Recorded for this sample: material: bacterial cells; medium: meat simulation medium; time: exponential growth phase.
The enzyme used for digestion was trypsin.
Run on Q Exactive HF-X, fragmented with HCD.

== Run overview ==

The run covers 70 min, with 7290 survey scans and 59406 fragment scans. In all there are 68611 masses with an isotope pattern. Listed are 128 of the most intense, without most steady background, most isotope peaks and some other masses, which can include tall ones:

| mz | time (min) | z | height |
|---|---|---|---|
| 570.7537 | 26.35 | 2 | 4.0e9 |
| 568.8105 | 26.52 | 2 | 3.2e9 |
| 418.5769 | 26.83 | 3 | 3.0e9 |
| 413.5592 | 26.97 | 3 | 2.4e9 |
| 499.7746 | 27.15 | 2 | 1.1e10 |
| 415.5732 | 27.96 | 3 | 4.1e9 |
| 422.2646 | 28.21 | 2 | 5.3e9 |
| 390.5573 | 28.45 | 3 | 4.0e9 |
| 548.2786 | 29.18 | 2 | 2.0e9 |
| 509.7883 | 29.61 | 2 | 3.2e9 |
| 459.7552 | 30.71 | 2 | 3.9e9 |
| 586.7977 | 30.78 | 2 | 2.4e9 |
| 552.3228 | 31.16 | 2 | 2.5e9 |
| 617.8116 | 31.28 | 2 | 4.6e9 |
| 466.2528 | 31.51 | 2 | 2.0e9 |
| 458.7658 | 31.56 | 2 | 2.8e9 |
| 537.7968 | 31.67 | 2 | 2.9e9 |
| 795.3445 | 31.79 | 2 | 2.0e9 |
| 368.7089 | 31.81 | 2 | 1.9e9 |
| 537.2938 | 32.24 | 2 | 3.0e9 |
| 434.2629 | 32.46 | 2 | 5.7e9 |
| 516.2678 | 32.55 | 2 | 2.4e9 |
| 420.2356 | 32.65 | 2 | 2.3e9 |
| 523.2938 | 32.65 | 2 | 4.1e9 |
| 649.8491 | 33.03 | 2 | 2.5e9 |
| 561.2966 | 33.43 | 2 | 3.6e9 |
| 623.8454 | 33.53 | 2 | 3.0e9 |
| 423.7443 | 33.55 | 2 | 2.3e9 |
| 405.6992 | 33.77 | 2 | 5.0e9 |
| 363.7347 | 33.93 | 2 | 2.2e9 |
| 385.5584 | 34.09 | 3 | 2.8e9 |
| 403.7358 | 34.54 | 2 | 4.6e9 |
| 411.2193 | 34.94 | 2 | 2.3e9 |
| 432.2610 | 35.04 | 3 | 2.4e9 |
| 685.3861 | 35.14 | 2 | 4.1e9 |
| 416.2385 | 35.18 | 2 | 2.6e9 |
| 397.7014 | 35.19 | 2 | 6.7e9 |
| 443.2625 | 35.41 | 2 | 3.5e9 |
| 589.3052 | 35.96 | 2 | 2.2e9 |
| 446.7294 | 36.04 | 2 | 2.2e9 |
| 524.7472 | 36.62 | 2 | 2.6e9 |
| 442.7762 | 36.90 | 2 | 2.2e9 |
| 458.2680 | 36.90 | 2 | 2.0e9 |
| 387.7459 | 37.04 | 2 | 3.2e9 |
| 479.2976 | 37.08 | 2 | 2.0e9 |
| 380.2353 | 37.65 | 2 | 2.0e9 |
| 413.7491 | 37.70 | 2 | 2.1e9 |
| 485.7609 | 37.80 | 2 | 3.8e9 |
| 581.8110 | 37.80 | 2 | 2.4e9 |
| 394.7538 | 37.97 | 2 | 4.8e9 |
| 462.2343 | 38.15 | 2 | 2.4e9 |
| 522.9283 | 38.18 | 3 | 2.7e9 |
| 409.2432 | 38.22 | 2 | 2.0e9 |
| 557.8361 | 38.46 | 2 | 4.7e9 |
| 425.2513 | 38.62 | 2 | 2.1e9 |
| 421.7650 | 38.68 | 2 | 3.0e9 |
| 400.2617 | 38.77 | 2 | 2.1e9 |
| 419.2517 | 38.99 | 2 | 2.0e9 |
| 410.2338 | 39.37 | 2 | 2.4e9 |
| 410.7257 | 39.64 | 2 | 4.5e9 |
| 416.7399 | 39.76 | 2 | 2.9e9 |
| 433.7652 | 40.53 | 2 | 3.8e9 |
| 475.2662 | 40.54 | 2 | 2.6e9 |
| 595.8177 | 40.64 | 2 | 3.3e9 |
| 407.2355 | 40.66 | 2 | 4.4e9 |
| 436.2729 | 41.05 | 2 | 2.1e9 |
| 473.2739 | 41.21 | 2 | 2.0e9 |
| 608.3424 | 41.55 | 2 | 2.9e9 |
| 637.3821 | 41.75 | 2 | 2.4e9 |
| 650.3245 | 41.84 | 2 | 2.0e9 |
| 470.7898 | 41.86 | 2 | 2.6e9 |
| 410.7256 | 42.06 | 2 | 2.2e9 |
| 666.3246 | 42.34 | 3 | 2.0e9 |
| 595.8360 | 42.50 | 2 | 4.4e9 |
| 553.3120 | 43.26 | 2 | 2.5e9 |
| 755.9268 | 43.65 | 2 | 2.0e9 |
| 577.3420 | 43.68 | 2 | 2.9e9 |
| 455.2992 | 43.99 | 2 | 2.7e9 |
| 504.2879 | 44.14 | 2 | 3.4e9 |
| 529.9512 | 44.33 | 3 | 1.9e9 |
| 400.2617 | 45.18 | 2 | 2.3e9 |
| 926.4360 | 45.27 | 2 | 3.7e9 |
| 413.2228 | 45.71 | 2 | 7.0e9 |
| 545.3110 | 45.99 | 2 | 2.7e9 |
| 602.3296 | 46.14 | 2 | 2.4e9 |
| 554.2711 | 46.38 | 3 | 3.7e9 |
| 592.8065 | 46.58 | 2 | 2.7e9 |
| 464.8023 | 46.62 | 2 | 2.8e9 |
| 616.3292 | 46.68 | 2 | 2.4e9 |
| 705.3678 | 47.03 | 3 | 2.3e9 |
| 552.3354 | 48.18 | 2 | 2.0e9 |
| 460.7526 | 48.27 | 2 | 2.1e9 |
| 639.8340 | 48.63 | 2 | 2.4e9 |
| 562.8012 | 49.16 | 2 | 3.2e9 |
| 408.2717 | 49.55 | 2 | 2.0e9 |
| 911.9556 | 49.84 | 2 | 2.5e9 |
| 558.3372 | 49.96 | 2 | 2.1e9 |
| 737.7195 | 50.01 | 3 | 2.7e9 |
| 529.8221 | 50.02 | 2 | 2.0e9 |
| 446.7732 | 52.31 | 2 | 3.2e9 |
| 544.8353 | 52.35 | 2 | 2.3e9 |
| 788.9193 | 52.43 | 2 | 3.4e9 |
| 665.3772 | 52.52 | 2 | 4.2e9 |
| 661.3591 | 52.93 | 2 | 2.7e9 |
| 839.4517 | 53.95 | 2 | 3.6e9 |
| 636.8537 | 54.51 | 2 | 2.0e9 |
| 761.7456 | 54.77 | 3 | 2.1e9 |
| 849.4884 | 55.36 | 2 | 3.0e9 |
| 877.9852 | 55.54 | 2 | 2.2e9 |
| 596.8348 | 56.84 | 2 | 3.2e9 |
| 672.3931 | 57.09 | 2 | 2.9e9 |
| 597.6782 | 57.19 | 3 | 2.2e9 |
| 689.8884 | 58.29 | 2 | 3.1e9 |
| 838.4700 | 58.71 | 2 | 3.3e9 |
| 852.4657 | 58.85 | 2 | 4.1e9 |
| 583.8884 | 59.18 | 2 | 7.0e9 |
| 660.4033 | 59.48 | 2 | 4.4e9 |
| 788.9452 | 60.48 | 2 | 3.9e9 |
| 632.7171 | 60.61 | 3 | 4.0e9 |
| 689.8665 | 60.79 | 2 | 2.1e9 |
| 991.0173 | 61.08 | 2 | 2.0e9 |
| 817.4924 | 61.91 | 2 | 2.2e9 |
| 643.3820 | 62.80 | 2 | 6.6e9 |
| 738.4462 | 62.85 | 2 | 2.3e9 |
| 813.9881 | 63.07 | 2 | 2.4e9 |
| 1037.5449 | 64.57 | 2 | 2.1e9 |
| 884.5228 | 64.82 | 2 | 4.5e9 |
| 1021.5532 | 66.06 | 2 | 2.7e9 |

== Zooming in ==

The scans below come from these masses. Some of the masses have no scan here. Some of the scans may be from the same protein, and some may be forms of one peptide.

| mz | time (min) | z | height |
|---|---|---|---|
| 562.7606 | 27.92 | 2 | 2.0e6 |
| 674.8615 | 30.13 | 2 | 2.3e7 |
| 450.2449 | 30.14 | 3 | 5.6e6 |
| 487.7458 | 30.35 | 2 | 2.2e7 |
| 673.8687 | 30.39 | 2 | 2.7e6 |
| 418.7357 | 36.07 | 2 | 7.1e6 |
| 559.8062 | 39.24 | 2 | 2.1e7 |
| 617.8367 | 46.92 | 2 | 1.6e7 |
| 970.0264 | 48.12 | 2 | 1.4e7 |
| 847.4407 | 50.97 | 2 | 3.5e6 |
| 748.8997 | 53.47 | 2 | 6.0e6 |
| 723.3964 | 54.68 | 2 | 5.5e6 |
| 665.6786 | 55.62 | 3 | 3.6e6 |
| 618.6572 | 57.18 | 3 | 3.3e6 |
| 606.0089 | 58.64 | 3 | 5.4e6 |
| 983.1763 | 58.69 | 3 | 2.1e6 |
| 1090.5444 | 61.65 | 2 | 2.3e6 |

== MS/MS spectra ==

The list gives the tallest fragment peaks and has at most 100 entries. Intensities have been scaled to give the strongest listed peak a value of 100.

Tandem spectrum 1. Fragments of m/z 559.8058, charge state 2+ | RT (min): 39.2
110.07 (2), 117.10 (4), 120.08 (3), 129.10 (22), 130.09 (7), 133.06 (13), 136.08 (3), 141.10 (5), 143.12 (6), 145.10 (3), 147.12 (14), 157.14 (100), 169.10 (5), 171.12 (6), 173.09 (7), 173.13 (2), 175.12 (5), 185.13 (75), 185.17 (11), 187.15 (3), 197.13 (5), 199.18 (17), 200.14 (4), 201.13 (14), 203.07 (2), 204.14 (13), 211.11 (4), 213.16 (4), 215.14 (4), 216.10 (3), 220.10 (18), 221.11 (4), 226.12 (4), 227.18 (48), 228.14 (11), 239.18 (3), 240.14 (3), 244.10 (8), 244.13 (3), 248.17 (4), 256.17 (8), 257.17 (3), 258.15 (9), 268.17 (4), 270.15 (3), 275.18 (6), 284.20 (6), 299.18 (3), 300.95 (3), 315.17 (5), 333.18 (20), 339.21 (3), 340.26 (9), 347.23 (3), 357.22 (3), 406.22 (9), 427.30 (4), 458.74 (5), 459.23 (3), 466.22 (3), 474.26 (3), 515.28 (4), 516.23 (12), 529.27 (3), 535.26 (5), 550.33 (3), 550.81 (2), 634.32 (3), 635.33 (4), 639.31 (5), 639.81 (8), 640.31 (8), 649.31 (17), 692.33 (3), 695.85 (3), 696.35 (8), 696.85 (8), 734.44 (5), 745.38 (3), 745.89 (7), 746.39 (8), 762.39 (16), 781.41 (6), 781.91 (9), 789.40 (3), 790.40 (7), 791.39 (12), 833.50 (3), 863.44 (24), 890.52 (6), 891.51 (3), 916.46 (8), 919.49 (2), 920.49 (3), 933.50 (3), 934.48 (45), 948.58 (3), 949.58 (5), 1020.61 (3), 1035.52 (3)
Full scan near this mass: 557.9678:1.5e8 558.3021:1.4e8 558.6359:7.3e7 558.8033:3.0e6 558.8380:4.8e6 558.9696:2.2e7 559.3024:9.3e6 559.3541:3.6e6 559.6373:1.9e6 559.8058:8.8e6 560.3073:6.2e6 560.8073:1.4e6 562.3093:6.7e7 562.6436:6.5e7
Ions assigned:
129.10 y(1)-H2O
130.09 y(1)-NH3
145.10 int AT-CO
147.12 y(1)
157.14 a(2)
173.09 int AT
185.13 b(2)
187.15 int TL-CO
197.13 int TL-H2O
200.14 int LN-CO
215.14 int TL
216.10 int NE-CO
228.14 int LN
244.10 int NE
256.17 b(3)
257.17 y(2)-H2O
258.15 y(2)-NH3
275.18 y(2)
339.21 b(4)-H2O
357.22 b(4)
406.22 y(3)
458.74 y(8)-H2O++
459.23 y(8)-NH3++
515.28 y(9)-H2O++
535.26 y(4)
649.31 y(5)
762.39 y(6)
863.44 y(7)
916.46 y(8)-H2O
934.48 y(8)
Best candidate: ALATLNEMQK 0.99
Source protein: DNA polymerase III PolC-type (polC, A0A1D2JQL0)

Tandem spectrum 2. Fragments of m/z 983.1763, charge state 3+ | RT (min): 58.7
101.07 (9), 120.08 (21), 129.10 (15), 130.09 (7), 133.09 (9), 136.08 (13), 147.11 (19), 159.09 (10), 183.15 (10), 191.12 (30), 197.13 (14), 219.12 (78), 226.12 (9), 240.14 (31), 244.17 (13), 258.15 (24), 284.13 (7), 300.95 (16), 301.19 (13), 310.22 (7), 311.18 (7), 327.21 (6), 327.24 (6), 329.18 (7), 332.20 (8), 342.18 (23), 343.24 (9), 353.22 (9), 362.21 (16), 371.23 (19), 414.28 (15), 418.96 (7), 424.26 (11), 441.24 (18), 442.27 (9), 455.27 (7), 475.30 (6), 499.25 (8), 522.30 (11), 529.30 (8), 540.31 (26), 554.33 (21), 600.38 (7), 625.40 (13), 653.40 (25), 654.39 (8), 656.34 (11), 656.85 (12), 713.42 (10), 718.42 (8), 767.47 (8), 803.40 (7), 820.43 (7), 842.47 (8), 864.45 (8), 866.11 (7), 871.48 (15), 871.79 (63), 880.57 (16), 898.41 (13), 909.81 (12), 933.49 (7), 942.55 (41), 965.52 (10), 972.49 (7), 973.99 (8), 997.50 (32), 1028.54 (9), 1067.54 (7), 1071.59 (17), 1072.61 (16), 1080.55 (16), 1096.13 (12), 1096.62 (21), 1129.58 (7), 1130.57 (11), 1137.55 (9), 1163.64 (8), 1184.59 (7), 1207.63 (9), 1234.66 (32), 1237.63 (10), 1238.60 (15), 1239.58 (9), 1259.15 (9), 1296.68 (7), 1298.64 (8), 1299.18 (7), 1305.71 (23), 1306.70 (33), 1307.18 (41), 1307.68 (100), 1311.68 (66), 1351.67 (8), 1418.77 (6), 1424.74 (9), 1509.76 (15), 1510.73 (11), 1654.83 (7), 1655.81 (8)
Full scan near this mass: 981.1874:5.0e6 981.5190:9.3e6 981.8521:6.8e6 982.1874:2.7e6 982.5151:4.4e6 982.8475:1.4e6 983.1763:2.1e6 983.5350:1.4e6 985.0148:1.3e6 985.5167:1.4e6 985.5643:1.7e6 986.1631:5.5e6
Ions assigned:
120.08 Imm-F
129.10 y(1)-H2O
130.09 y(1)-NH3
136.08 Imm-Y
147.11 y(1)
226.12 b(3)-H2O
244.17 y(2)
499.25 y(8)++
803.40 y(6)
997.50 y(8)
1207.63 y(10)
1351.67 b(26)++
Best candidate: GSVGSSFVATMTGITEVNPLPPHYVC[Carbamidomethyl]PK as its M+2 isotope 0.60
Source protein: DNA polymerase III PolC-type (polC, A0A1D2JQL0), if the peptide is right

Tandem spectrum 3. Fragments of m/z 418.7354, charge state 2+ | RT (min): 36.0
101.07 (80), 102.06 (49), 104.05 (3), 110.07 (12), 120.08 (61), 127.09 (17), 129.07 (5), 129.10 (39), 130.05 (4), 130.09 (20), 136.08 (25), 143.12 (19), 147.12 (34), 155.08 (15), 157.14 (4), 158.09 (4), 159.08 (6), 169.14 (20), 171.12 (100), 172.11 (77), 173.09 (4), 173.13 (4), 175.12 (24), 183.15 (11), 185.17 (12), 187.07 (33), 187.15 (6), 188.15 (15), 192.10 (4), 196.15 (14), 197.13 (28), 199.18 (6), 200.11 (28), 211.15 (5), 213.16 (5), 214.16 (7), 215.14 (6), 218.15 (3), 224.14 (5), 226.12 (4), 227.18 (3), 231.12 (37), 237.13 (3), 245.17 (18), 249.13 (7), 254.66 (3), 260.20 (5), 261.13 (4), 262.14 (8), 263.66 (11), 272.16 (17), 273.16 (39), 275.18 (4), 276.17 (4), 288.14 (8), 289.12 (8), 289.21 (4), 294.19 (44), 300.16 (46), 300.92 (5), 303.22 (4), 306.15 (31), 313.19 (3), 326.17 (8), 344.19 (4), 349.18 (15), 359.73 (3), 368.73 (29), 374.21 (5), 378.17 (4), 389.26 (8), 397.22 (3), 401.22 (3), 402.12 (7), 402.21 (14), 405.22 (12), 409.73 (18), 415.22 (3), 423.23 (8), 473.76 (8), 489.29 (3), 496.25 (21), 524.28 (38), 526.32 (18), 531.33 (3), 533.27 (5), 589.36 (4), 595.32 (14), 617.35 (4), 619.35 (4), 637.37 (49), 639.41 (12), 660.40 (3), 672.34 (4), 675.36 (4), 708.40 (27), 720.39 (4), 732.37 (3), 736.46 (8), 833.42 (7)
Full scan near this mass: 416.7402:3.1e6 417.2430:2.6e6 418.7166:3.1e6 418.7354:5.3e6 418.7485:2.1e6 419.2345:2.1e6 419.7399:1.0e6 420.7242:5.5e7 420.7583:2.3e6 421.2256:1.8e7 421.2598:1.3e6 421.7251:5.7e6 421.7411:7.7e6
Ions assigned:
101.07 a(1)
120.08 Imm-F
129.10 y(1)-H2O
130.09 y(1)-NH3
147.12 y(1)
214.16 a(2)
224.14 b(2)-H2O
262.14 y(2)
349.18 y(3)
409.73 p-H2O++
496.25 y(4)
595.32 y(5)
708.40 y(6)
Best candidate: QIVFSDK 0.95
Source protein: SSD domain-containing protein (CNY62_04880, A0A1D2LNN9)

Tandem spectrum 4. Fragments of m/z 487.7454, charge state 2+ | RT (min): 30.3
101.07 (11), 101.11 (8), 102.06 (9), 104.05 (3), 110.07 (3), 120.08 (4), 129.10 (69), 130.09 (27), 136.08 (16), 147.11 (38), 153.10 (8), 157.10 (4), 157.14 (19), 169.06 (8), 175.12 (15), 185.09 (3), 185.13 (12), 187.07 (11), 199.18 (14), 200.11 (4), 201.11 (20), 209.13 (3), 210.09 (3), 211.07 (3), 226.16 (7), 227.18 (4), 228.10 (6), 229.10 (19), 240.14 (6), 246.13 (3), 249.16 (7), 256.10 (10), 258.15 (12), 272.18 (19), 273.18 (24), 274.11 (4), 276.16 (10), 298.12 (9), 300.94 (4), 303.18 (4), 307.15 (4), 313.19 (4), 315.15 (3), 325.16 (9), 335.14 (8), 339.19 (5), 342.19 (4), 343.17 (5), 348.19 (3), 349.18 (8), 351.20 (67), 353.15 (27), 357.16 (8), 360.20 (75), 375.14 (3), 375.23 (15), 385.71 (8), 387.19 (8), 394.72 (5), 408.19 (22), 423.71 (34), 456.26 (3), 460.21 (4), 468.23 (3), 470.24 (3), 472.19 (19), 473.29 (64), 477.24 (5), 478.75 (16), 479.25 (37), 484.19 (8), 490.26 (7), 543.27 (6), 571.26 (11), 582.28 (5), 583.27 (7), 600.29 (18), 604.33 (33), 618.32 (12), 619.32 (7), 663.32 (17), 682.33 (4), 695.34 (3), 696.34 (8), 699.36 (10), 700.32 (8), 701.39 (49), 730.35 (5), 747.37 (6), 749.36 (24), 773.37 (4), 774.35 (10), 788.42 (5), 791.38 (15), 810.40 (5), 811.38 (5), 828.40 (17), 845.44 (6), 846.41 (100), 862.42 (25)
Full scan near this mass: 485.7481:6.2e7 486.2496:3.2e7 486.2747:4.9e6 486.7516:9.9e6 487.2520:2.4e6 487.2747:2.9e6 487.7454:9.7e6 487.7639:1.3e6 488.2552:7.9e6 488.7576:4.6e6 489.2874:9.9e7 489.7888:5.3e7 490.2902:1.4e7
Ions assigned:
101.07 Imm-Q
102.06 a(1)
104.05 Imm-M
169.06 b(2)-H2O
175.12 y(1)
187.07 b(2)
256.10 b(3)-H2O
274.11 b(3)
303.18 y(2)
342.19 y(3)-H2O
351.20 y(6)++
353.15 b(4)-H2O
360.20 y(3)
385.71 y(7)-H2O++
394.72 y(7)++
456.26 y(4)-NH3
473.29 y(4)
484.19 b(5)-H2O
604.33 y(5)
701.39 y(6)
788.42 y(7)
845.44 y(8)
Best candidate: EGSPMIGQR 0.99
Source protein: DNA polymerase III PolC-type (polC, A0A1D2JQL0)
Likely co-fragmented peptide: IAQWQSDK [z=2] - y(1) 147.11, b(2) 185.13, b(3) 313.19, y(3) 349.18, y(4) 477.24, y(5) 663.32, y(6) 791.38, y(7) 862.42

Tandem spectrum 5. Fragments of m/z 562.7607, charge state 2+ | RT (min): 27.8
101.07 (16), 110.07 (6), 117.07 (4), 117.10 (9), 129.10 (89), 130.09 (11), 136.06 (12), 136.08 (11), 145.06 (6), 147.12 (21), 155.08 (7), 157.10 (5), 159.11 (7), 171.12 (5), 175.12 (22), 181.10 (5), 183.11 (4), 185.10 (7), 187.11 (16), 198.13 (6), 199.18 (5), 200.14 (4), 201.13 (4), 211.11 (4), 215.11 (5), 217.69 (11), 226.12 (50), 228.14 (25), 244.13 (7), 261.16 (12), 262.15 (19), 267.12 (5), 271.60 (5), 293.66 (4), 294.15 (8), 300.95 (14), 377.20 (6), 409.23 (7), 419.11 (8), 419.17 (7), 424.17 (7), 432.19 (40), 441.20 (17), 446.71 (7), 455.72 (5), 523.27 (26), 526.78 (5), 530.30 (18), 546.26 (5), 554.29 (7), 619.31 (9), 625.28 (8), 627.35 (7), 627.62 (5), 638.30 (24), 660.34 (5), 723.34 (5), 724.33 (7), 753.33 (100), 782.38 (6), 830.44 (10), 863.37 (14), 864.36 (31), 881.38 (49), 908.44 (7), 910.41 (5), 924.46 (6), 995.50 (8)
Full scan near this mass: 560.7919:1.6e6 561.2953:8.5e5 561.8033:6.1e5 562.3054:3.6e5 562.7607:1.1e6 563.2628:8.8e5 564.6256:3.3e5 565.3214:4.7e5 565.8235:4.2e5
Ions assigned:
101.07 Imm-Q
117.07 a(2)
145.06 b(2)
159.11 int SV-CO
175.12 y(1)
187.11 int SV
200.14 int VQ-CO
226.12 b(3)-H2O
228.14 int VQ
244.13 b(3)
262.15 y(2)
409.23 y(3)
432.19 y(7)-H2O++
441.20 y(7)++
523.27 y(4)
638.30 y(5)
753.33 y(6)
863.37 b(8)
864.36 y(7)-NH3
881.38 y(7)
Best candidate: GSVQN[Deamidated]DNFSR 0.99
Source protein: DNA polymerase III PolC-type (polC, A0A1D2JQL0)

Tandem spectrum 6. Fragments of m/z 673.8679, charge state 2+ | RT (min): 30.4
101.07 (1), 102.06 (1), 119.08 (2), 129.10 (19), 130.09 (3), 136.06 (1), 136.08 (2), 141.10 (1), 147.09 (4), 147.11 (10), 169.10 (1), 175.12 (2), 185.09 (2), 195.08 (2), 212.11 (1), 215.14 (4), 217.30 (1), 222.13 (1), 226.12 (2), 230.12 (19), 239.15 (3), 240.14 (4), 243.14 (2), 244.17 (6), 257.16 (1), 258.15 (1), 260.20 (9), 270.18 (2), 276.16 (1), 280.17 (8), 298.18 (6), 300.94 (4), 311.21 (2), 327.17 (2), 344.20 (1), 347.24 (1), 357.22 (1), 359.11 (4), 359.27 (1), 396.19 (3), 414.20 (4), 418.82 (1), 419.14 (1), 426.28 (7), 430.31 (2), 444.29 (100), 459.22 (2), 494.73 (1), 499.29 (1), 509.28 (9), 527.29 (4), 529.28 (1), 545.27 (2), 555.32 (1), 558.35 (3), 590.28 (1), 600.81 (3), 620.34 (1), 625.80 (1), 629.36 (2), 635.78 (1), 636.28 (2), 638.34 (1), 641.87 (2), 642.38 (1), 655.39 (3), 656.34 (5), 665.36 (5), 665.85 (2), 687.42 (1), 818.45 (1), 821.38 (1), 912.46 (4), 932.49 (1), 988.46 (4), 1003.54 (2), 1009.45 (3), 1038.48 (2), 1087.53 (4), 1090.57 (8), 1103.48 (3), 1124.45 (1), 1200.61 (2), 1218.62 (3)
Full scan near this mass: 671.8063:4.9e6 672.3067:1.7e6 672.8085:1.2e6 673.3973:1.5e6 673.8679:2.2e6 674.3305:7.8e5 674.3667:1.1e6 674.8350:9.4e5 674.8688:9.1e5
Ions assigned:
101.07 Imm-Q
102.06 Imm-E
129.10 y(1)-H2O
130.09 y(1)-NH3
147.11 y(1)
239.15 b(2)-H2O
240.14 b(2)-NH3
257.16 b(2)
260.20 y(2)
327.17 b(3)-NH3
344.20 b(3)
359.27 y(3)
430.31 y(4)
459.22 b(8)++
494.73 b(9)++
529.28 b(5)
600.81 b(11)++
665.36 p-NH3++
687.42 y(6)
818.45 y(7)
932.49 y(8)
988.46 b(9)
1003.54 y(9)
1087.53 b(10)
1090.57 y(10)
1200.61 b(11)
1218.62 y(11)
Best candidate: KQSANMQEAVIK 0.99
Source protein: SSD domain-containing protein (CNY62_04880, A0A1D2LNN9)

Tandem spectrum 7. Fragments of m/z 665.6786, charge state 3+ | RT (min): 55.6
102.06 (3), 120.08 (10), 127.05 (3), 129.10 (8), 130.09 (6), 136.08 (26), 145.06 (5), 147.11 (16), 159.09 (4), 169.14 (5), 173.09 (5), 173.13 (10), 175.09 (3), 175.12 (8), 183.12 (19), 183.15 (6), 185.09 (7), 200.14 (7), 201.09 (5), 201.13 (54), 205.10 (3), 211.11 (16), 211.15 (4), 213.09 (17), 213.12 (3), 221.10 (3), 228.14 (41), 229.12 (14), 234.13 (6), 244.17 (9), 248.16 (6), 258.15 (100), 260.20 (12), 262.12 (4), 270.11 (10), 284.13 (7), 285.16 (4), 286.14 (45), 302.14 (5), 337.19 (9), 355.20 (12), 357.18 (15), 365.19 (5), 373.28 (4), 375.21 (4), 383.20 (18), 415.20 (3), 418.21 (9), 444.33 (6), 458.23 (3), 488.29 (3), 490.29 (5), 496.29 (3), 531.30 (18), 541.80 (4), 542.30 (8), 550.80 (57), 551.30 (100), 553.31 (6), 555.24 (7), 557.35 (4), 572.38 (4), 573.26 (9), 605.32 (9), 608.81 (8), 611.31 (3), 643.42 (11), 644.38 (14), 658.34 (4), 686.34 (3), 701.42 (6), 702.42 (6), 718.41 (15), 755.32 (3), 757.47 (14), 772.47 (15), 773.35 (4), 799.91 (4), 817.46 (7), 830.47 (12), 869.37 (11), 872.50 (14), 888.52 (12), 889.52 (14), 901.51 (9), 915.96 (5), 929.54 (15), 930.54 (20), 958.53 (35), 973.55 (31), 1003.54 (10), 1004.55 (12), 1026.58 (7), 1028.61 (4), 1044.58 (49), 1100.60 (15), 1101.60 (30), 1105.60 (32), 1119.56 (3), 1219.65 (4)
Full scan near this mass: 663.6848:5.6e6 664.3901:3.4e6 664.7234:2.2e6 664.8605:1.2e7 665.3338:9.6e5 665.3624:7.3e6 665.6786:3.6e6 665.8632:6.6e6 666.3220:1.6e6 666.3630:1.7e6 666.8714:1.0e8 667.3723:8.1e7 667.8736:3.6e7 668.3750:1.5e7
Ions assigned:
102.06 Imm-E
175.12 y(1)
488.29 y(4)
555.24 b(5)
702.42 y(6)
755.32 b(7)
817.46 y(7)
869.37 b(8)
930.54 y(8)
Best candidate: HNM[Oxidation]GVAENPVLDTLELAR 0.90
Source protein: DNA polymerase III PolC-type (polC, A0A1D2JQL0)
Likely co-fragmented peptide: EVPDGLIDELTK [z=2] - y(1) 147.11, b(2) 229.12, y(2) 248.16, y(4) 490.29, y(5) 605.32, b(6) 611.31, y(6) 718.41, y(8) 888.52, y(9) 1003.54, y(10) 1100.60

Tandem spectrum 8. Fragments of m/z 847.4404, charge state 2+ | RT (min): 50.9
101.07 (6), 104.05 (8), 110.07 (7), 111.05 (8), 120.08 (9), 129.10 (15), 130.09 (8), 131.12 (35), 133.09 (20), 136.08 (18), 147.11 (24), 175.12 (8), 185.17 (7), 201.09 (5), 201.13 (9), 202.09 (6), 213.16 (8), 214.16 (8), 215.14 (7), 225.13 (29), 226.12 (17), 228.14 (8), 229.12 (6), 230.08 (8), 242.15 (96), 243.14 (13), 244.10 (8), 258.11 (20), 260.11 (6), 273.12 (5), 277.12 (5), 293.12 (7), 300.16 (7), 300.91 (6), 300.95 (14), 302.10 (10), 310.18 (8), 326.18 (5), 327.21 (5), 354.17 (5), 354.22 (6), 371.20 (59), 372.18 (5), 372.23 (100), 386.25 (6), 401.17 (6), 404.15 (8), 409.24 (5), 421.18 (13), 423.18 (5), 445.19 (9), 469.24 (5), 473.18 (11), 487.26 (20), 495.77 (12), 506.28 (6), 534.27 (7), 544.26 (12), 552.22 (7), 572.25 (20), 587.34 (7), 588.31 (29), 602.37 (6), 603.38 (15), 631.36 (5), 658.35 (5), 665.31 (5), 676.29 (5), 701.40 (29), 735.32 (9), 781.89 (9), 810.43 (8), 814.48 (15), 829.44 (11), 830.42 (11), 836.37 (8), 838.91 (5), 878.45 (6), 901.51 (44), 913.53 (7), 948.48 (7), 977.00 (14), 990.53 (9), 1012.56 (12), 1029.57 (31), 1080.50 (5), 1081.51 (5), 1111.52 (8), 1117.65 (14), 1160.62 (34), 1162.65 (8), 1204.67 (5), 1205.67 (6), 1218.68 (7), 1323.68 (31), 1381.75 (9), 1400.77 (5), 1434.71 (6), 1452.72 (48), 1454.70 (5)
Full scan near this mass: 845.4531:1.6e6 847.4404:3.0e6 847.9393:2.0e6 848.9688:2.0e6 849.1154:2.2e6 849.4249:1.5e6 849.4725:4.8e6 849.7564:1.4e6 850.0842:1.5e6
Ions assigned:
101.07 Imm-Q
104.05 Imm-M
129.10 y(1)-H2O
130.09 y(1)-NH3
136.08 Imm-Y
147.11 y(1)
201.13 int SL
214.16 a(2)
215.14 int LT
225.13 b(2)-NH3
226.12 int PQ
242.15 b(2)
258.11 int QE
260.11 int MQ
293.12 int EY
354.17 b(3)-NH3
354.22 y(3)-H2O
371.20 b(3)
372.23 y(3)
421.18 int QEY
423.18 int YMQ
469.24 y(4)-H2O
487.26 y(4)
534.27 b(4)
552.22 int QEYM
588.31 y(5)
665.31 b(5)
701.40 y(6)
781.89 y(13)-H2O++
814.48 y(7)
838.91 p-NH3++
901.51 y(8)
1029.57 y(9)
1160.62 y(10)
1323.68 y(11)
1434.71 y(12)-H2O
1452.72 y(12)
Best candidate: IQEYMQSLLTDPQK 0.99
Source protein: SSD domain-containing protein (CNY62_04880, A0A1D2LNN9)

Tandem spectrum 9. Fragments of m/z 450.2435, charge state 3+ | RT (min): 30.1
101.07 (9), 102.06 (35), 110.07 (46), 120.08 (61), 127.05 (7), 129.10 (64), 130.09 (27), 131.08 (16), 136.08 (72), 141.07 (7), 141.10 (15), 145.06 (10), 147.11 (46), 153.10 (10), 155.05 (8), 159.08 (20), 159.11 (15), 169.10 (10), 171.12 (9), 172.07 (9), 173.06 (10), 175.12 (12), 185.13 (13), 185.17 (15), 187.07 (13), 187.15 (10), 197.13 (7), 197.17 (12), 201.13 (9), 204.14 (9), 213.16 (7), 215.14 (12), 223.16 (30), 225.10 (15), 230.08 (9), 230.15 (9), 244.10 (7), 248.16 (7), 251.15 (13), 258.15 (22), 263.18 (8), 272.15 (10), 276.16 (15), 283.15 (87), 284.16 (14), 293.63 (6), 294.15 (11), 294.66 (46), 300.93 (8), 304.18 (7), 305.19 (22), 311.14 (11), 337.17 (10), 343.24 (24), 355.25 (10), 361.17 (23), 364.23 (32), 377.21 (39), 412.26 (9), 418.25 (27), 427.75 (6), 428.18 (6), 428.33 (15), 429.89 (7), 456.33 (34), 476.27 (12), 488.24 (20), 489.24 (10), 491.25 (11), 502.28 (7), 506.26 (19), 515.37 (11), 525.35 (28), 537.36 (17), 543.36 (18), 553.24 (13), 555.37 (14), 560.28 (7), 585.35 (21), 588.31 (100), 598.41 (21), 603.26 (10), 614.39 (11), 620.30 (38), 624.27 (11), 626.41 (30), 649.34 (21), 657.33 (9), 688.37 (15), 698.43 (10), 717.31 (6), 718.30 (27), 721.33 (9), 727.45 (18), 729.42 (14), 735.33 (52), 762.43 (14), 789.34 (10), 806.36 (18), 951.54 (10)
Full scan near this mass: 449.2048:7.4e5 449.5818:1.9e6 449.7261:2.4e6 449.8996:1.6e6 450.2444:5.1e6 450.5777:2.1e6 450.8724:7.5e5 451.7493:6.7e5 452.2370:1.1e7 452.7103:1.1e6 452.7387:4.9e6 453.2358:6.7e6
Ions assigned:
102.06 Imm-E
129.10 y(1)-H2O
130.09 y(1)-NH3
147.11 y(1)
258.15 y(2)-H2O
263.18 b(5)-H2O++
276.16 y(2)
343.24 b(3)
377.21 y(3)
428.33 a(4)
456.33 b(4)
488.24 y(4)-H2O
506.26 y(4)
525.35 b(5)-H2O
543.36 b(5)
603.26 y(5)-NH3
614.39 b(6)
620.30 y(5)
717.31 y(6)-H2O
718.30 y(6)-NH3
729.42 b(7)
735.33 y(6)
789.34 y(7)-NH3
806.36 y(7)
Best candidate: KITLSADNETEK 0.99
Source protein: DNA polymerase III PolC-type (polC, A0A1D2JQL0)
Likely co-fragmented peptide: RVVISAPASGDM[Oxidation]K [z=3] - y(2) 294.15, b(3) 355.25, y(5) 553.24, b(5) 555.37, y(6) 624.27, b(6) 626.41, y(7) 721.33

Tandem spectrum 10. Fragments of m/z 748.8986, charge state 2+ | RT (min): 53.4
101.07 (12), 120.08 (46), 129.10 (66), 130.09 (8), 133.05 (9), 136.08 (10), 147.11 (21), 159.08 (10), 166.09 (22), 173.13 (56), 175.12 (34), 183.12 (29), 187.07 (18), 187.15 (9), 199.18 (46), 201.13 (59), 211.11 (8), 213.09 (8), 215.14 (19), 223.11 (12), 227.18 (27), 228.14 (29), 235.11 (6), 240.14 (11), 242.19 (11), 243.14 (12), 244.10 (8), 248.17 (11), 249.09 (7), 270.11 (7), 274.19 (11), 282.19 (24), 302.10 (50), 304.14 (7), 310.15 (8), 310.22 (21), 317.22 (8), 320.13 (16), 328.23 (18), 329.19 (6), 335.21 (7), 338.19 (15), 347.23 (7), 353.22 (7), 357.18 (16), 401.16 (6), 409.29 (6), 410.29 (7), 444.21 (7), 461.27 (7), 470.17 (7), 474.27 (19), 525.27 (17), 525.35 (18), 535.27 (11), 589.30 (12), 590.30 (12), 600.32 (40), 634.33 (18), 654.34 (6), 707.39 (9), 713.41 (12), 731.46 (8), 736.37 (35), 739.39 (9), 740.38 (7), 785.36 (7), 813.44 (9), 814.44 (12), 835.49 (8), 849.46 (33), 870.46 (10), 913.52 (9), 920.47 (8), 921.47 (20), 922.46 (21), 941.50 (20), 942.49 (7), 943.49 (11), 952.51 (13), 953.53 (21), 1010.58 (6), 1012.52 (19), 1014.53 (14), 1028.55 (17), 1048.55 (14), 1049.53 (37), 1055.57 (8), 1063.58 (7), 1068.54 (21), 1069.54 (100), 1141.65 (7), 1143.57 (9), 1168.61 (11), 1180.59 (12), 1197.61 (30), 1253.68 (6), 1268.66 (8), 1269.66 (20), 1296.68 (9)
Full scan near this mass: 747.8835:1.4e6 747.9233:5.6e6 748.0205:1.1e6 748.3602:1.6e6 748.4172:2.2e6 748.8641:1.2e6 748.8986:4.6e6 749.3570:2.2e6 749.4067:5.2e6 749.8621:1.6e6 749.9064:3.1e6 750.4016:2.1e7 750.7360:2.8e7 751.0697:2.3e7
Ions assigned:
101.07 Imm-Q
120.08 Imm-F
136.08 Imm-Y
173.13 a(2)
175.12 y(1)
183.12 b(2)-H2O
201.13 b(2)
274.19 y(2)
282.19 b(3)-H2O
329.19 int TVQ
474.27 y(4)
535.27 y(9)++
589.30 y(5)
590.30 y(10)-H2O++
736.37 y(6)
849.46 y(7)
1012.52 y(8)
1069.54 y(9)
1180.59 y(10)-NH3
1197.61 y(10)
1296.68 y(11)
Best candidate: VTVQGYIFDAEVR 0.99
Source protein: DNA polymerase III PolC-type (polC, A0A1D2JQL0)
Likely co-fragmented peptide: LNELDSLIPQEAR [z=2] - b(2) 228.14, b(3) 357.18, y(5) 600.32, y(8) 913.52, y(9) 1028.55

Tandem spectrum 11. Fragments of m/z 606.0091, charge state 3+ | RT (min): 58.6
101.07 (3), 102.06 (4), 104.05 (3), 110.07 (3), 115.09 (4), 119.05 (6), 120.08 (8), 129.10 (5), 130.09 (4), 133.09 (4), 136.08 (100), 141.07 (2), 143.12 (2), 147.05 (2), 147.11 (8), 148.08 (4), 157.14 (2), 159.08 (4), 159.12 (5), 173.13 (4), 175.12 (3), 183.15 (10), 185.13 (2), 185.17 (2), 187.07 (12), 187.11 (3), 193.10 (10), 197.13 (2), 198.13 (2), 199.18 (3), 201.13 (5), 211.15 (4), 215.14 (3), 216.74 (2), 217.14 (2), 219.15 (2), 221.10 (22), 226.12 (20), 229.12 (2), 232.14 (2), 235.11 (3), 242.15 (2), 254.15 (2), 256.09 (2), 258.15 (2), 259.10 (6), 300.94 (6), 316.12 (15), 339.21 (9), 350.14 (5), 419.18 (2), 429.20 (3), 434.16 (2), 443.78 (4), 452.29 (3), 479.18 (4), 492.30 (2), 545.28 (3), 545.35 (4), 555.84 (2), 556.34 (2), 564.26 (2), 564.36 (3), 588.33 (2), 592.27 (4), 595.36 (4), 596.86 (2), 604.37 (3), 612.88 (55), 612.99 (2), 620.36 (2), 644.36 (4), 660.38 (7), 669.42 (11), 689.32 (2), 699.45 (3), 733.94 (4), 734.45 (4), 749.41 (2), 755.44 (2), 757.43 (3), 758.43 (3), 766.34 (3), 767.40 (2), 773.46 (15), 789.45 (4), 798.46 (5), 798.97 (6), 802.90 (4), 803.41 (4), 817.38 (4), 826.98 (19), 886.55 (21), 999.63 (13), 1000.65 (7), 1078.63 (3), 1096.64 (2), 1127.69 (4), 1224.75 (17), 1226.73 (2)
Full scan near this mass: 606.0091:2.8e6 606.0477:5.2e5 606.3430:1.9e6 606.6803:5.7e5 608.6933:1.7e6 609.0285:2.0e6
Ions assigned:
101.07 Imm-Q
102.06 Imm-E
129.10 y(1)-H2O
130.09 y(1)-NH3
136.08 Imm-Y
147.11 y(1)
159.08 int GE-CO
183.15 int LP-CO
187.07 int GE
193.10 a(2)
198.13 int PQ-CO
201.13 int ID-CO
211.15 int LP
221.10 b(2)
226.12 int PQ
229.12 int ID
242.15 int QI
258.15 y(2)-H2O
259.10 int EE
316.12 int GEE
339.21 int LPQ
350.14 b(3)
429.20 int GEEL
443.78 y(7)++
452.29 int LPQI
479.18 b(4)
545.35 y(4)
555.84 y(9)-NH3++
556.34 y(9)-NH3++ isotope
564.36 y(9)++
592.27 b(5)
604.37 y(10)-NH3++
612.88 y(10)++
660.38 y(5)
669.42 y(11)++
689.32 b(6)
733.94 y(12)++
734.45 y(12)++ isotope
773.46 y(6)
789.45 y(13)-H2O++
798.46 y(13)++
798.97 y(13)++ isotope
817.38 b(7)
826.98 y(14)++
886.55 y(7)
999.63 y(8)
1127.69 y(9)
1224.75 y(10)
Best candidate: YGEELPQIIIDRLEK 0.99
Source protein: DNA polymerase III PolC-type (polC, A0A1D2JQL0)

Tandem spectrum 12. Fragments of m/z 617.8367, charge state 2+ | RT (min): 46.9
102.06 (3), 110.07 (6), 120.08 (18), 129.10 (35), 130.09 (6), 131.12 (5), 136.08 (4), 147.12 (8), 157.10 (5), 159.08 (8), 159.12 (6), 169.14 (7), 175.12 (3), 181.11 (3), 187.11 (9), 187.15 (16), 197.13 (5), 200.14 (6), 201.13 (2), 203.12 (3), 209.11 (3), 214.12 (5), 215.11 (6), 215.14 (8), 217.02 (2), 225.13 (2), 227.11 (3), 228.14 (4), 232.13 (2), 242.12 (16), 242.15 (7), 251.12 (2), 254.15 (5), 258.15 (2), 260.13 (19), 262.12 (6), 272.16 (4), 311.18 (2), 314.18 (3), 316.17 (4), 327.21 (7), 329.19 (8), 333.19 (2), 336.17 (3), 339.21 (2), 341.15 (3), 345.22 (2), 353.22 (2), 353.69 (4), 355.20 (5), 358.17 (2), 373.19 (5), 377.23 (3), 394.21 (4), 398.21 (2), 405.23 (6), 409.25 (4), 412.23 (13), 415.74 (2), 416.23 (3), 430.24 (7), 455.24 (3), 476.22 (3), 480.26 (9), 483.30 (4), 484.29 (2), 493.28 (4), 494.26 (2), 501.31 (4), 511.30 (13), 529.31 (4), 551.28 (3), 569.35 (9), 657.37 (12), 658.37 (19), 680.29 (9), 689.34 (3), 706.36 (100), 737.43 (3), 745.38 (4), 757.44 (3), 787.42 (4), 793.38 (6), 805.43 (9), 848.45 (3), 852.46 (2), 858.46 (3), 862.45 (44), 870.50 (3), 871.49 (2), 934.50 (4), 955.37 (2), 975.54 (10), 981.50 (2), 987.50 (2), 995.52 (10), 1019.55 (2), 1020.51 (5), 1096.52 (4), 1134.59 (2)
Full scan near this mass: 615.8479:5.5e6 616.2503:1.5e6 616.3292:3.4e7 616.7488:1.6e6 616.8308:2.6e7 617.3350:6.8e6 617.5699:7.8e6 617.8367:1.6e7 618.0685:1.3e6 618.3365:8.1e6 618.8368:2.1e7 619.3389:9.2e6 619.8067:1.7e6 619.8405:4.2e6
Ions assigned:
102.06 Imm-E
120.08 Imm-F
159.08 b(2)
169.14 int VP-CO
175.12 y(1)
187.15 int TL-CO
197.13 int VP
215.14 int TL
227.11 int PE
232.13 a(3)
242.12 b(3)-H2O
260.13 b(3)
272.16 int GTL
329.19 int GTLG
333.19 y(3)
353.69 y(6)++
355.20 b(4)-H2O
394.21 y(7)-H2O++
412.23 b(5)-H2O
430.24 b(5)
480.26 y(4)
501.31 a(6)
511.30 b(6)-H2O
529.31 b(6)
689.34 y(6)-NH3
706.36 y(6)
787.42 y(7)-H2O
805.43 y(7)
862.45 y(8)
975.54 y(9)
Best candidate: TGTLGVPEFGTR 0.99
Source protein: DNA polymerase III PolC-type (polC, A0A1D2JQL0)
Likely co-fragmented peptide: GVPVAHPENLENLDEDAKEYVK [z=4] - y(1) 147.12, b(2) 157.10, b(3) 254.15, b(4) 353.22, y(3) 409.25, y(6) 737.43, y(7) 852.46, y(8) 981.50

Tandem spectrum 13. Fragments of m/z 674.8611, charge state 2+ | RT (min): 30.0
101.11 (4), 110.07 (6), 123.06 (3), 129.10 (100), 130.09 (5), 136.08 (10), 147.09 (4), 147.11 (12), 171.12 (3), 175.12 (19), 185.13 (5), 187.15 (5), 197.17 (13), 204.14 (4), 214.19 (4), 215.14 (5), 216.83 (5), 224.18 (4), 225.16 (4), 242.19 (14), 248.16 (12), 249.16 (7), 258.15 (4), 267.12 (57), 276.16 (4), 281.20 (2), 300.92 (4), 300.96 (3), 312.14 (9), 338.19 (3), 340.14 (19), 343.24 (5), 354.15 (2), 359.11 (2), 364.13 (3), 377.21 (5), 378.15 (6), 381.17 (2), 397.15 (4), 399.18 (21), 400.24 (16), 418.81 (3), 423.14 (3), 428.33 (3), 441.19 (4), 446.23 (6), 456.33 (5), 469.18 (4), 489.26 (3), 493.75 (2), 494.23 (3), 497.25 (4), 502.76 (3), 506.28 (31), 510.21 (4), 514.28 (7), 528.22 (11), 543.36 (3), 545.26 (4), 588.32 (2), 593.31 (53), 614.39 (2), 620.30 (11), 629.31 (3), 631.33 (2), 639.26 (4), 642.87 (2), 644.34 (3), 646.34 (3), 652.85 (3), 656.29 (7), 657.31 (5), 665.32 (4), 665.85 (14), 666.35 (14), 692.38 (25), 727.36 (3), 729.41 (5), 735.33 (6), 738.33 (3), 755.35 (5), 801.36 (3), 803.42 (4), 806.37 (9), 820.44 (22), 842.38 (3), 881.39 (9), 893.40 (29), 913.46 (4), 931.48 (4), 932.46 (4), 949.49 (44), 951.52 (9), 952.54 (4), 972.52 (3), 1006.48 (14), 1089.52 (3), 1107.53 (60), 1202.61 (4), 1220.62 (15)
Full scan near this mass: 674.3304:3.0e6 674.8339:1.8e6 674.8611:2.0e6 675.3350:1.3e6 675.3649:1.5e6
Same neutral mass as scan 9, in a different charge state and at about the same time. The peaks in common include scan 9's b(5), b(6), y(1), y(2), y(3), y(5), y(6) and y(7).
Ions assigned:
101.11 a(1)
129.10 y(1)-H2O
130.09 y(1)-NH3
147.11 y(1)
214.19 a(2)
224.18 b(2)-H2O
225.16 b(2)-NH3
242.19 b(2)
258.15 y(2)-H2O
276.16 y(2)
343.24 b(3)
377.21 y(3)
428.33 a(4)
456.33 b(4)
543.36 b(5)
614.39 b(6)
620.30 y(5)
665.85 p-H2O++
666.35 p-NH3++
735.33 y(6)
806.37 y(7)
893.40 y(8)
972.52 b(9)
1006.48 y(9)
1089.52 y(10)-H2O
1107.53 y(10)
1202.61 b(11)
1220.62 y(11)
Best candidate: KITLSADNETEK 0.99
Source protein: DNA polymerase III PolC-type (polC, A0A1D2JQL0)

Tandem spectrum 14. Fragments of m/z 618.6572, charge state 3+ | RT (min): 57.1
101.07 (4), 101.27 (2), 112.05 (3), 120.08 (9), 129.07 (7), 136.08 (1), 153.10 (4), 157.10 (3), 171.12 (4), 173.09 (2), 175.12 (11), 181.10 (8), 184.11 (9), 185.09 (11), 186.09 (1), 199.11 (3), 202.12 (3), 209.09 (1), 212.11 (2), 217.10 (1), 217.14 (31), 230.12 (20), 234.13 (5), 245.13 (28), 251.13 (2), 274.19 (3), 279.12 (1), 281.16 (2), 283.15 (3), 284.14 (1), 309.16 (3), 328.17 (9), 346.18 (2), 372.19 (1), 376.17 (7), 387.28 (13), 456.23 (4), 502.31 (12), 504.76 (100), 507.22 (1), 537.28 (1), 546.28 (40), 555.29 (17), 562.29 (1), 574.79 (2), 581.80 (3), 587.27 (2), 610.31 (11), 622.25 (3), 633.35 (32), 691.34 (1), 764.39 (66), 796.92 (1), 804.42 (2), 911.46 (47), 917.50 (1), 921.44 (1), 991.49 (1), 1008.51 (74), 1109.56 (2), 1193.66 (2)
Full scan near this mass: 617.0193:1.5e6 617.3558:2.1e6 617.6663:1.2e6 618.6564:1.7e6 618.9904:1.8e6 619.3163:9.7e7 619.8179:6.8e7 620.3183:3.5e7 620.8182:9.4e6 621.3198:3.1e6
Ions assigned:
120.08 Imm-F
136.08 Imm-Y
234.13 a(2)
562.29 y(5)
691.34 y(6)
796.92 y(15)++
804.42 y(7)
917.50 y(8)
1193.66 y(10)
Best candidate: NFGGDGIYLLLEGDKDK 0.90
Source protein: SSD domain-containing protein (CNY62_04880, A0A1D2LNN9)

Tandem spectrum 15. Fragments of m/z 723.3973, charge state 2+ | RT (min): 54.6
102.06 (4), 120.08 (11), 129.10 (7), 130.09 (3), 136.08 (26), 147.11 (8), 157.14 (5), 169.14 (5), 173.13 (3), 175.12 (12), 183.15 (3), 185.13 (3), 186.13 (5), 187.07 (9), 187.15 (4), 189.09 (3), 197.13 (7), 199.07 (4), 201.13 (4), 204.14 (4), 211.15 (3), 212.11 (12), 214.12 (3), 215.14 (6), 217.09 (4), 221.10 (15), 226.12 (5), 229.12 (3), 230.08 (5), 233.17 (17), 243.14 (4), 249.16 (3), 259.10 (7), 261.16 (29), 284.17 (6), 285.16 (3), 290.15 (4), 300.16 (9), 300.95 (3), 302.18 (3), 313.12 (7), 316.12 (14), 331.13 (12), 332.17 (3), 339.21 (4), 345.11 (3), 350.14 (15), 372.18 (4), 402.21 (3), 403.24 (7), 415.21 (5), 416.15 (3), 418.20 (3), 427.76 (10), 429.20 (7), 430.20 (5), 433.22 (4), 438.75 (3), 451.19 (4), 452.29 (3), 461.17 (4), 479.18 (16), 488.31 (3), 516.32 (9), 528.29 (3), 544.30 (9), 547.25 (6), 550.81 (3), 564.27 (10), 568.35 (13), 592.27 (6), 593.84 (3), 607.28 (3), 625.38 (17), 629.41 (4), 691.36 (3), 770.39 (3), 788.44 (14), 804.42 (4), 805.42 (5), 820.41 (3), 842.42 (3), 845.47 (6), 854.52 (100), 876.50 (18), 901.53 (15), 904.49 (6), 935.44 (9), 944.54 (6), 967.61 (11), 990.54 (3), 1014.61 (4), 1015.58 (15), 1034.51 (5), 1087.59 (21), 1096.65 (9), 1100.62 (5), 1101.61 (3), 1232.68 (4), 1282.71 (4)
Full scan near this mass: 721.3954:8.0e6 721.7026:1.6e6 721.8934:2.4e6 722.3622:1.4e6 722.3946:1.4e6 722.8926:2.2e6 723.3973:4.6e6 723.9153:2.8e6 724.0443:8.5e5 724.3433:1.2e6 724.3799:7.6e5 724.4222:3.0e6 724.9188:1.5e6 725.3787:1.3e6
Relative to scan 11, the neutral mass is about 370.23 Da lighter. The peaks in common include that scan's b(2), b(3), b(4) and b(5). Shifted by that mass: that scan's y(4) to 175.12 (y(1) here), y(5) to 290.15 (y(2) here), y(6) to 403.24 (y(3) here), y(7) to 516.32 (y(4) here), y(8) to 629.41 (y(5) here).
Ions assigned:
102.06 Imm-E
136.08 Imm-Y
175.12 y(1)
221.10 b(2)
290.15 y(2)
316.12 int GEE
339.21 int LPQ
350.14 b(3)
372.18 int EEL
403.24 y(3)
427.76 y(7)++
429.20 int GEEL
451.19 a(4)
452.29 int LPQI
461.17 b(4)-H2O
479.18 b(4)
516.32 y(4)
564.27 a(5)
592.27 b(5)
629.41 y(5)
854.52 y(7)
967.61 y(8)
1096.65 y(9)
1282.71 y(11)
Best candidate: YGEELPQIIIDR 0.99
Source protein: DNA polymerase III PolC-type (polC, A0A1D2JQL0)

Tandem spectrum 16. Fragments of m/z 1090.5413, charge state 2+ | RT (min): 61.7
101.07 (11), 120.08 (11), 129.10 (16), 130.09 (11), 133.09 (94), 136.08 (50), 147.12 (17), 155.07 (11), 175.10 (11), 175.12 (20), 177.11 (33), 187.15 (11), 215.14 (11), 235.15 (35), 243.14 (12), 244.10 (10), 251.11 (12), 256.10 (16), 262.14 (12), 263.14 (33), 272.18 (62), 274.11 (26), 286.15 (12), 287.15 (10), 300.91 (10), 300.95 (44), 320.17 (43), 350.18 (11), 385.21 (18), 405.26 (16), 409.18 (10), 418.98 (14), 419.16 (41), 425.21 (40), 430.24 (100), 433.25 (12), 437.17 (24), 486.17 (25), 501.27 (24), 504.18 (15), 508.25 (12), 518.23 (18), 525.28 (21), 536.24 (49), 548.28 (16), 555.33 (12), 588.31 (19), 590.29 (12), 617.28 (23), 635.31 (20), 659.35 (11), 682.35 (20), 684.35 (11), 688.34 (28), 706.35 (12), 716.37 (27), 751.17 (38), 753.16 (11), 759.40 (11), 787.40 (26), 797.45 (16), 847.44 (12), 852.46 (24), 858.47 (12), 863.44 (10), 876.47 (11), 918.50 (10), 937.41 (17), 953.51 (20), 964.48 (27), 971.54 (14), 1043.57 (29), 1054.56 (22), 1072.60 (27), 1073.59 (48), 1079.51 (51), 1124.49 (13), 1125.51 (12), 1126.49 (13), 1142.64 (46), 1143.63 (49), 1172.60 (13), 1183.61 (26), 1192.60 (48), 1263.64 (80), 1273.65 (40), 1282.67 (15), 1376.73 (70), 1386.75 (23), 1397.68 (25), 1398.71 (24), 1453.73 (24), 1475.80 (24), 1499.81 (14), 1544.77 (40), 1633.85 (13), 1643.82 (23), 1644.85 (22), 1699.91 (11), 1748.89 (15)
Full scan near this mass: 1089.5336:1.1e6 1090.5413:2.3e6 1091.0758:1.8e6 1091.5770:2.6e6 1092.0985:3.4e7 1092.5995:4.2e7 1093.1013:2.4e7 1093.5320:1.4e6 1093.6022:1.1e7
Ions assigned:
120.08 Imm-F
129.10 y(1)-H2O
130.09 y(1)-NH3
136.08 Imm-Y
147.12 y(1)
256.10 b(3)-H2O
262.14 y(2)
274.11 b(3)
350.18 int SYV
409.18 a(4)
419.16 b(4)-H2O
425.21 y(3)
437.17 b(4)
518.23 b(5)-H2O
536.24 b(5)
635.31 b(6)
682.35 y(6)
852.46 y(8)
863.44 y(16)-NH3++
953.51 y(9)
1054.56 y(10)
1183.61 y(11)
1282.67 y(12)
1544.77 y(14)
Best candidate: DASYVVFDVETTGLSAVYDK as its M+1 isotope 0.99
Source protein: DNA polymerase III PolC-type (polC, A0A1D2JQL0)

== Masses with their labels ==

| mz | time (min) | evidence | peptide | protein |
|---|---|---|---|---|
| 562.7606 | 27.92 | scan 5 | GSVQN[Deamidated]DNFSR | polC |
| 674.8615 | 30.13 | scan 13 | KITLSADNETEK | polC |
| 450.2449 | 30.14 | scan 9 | KITLSADNETEK | polC |
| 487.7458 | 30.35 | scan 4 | EGSPMIGQR | polC |
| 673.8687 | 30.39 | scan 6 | KQSANMQEAVIK | SSD domain-containing protein (A0A1D2LNN9) |
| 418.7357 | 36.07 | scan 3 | QIVFSDK | SSD domain-containing protein (A0A1D2LNN9) |
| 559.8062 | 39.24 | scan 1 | ALATLNEMQK | polC |
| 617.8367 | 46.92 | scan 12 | TGTLGVPEFGTR | polC |
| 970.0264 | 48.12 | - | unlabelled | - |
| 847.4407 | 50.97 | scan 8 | IQEYMQSLLTDPQK | SSD domain-containing protein (A0A1D2LNN9) |
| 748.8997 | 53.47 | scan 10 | VTVQGYIFDAEVR | polC |
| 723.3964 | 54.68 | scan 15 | YGEELPQIIIDR | polC |
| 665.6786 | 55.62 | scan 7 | HNM[Oxidation]GVAENPVLDTLELAR | polC |
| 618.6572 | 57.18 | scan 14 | NFGGDGIYLLLEGDKDK | SSD domain-containing protein (A0A1D2LNN9) |
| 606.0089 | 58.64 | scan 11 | YGEELPQIIIDRLEK | polC |
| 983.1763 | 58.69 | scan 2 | GSVGSSFVATMTGITEVNPLPPHYVC[Carbamidomethyl]PK as its M+2 isotope (uncertain) | polC, if the peptide is right |
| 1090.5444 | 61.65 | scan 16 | DASYVVFDVETTGLSAVYDK as its M+1 isotope | polC |

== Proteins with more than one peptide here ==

- Scans 1, 4, 5, 7, 9, 10, 11, 12, 13, 15 and 16: 10 peptides of DNA polymerase III PolC-type (polC, A0A1D2JQL0). These scans cover residues 107-115, 127-138, 192-201, 242-254, 302-311, 420-439, 523-540, 840-854 and 1145-1156 of its 1439 residues. Scan 2 may belong here too.
- Scans 3, 6, 8 and 14: 4 peptides of SSD domain-containing protein (CNY62_04880, A0A1D2LNN9). These scans cover residues 63-79, 165-178, 224-235 and 250-256 of its 861 residues.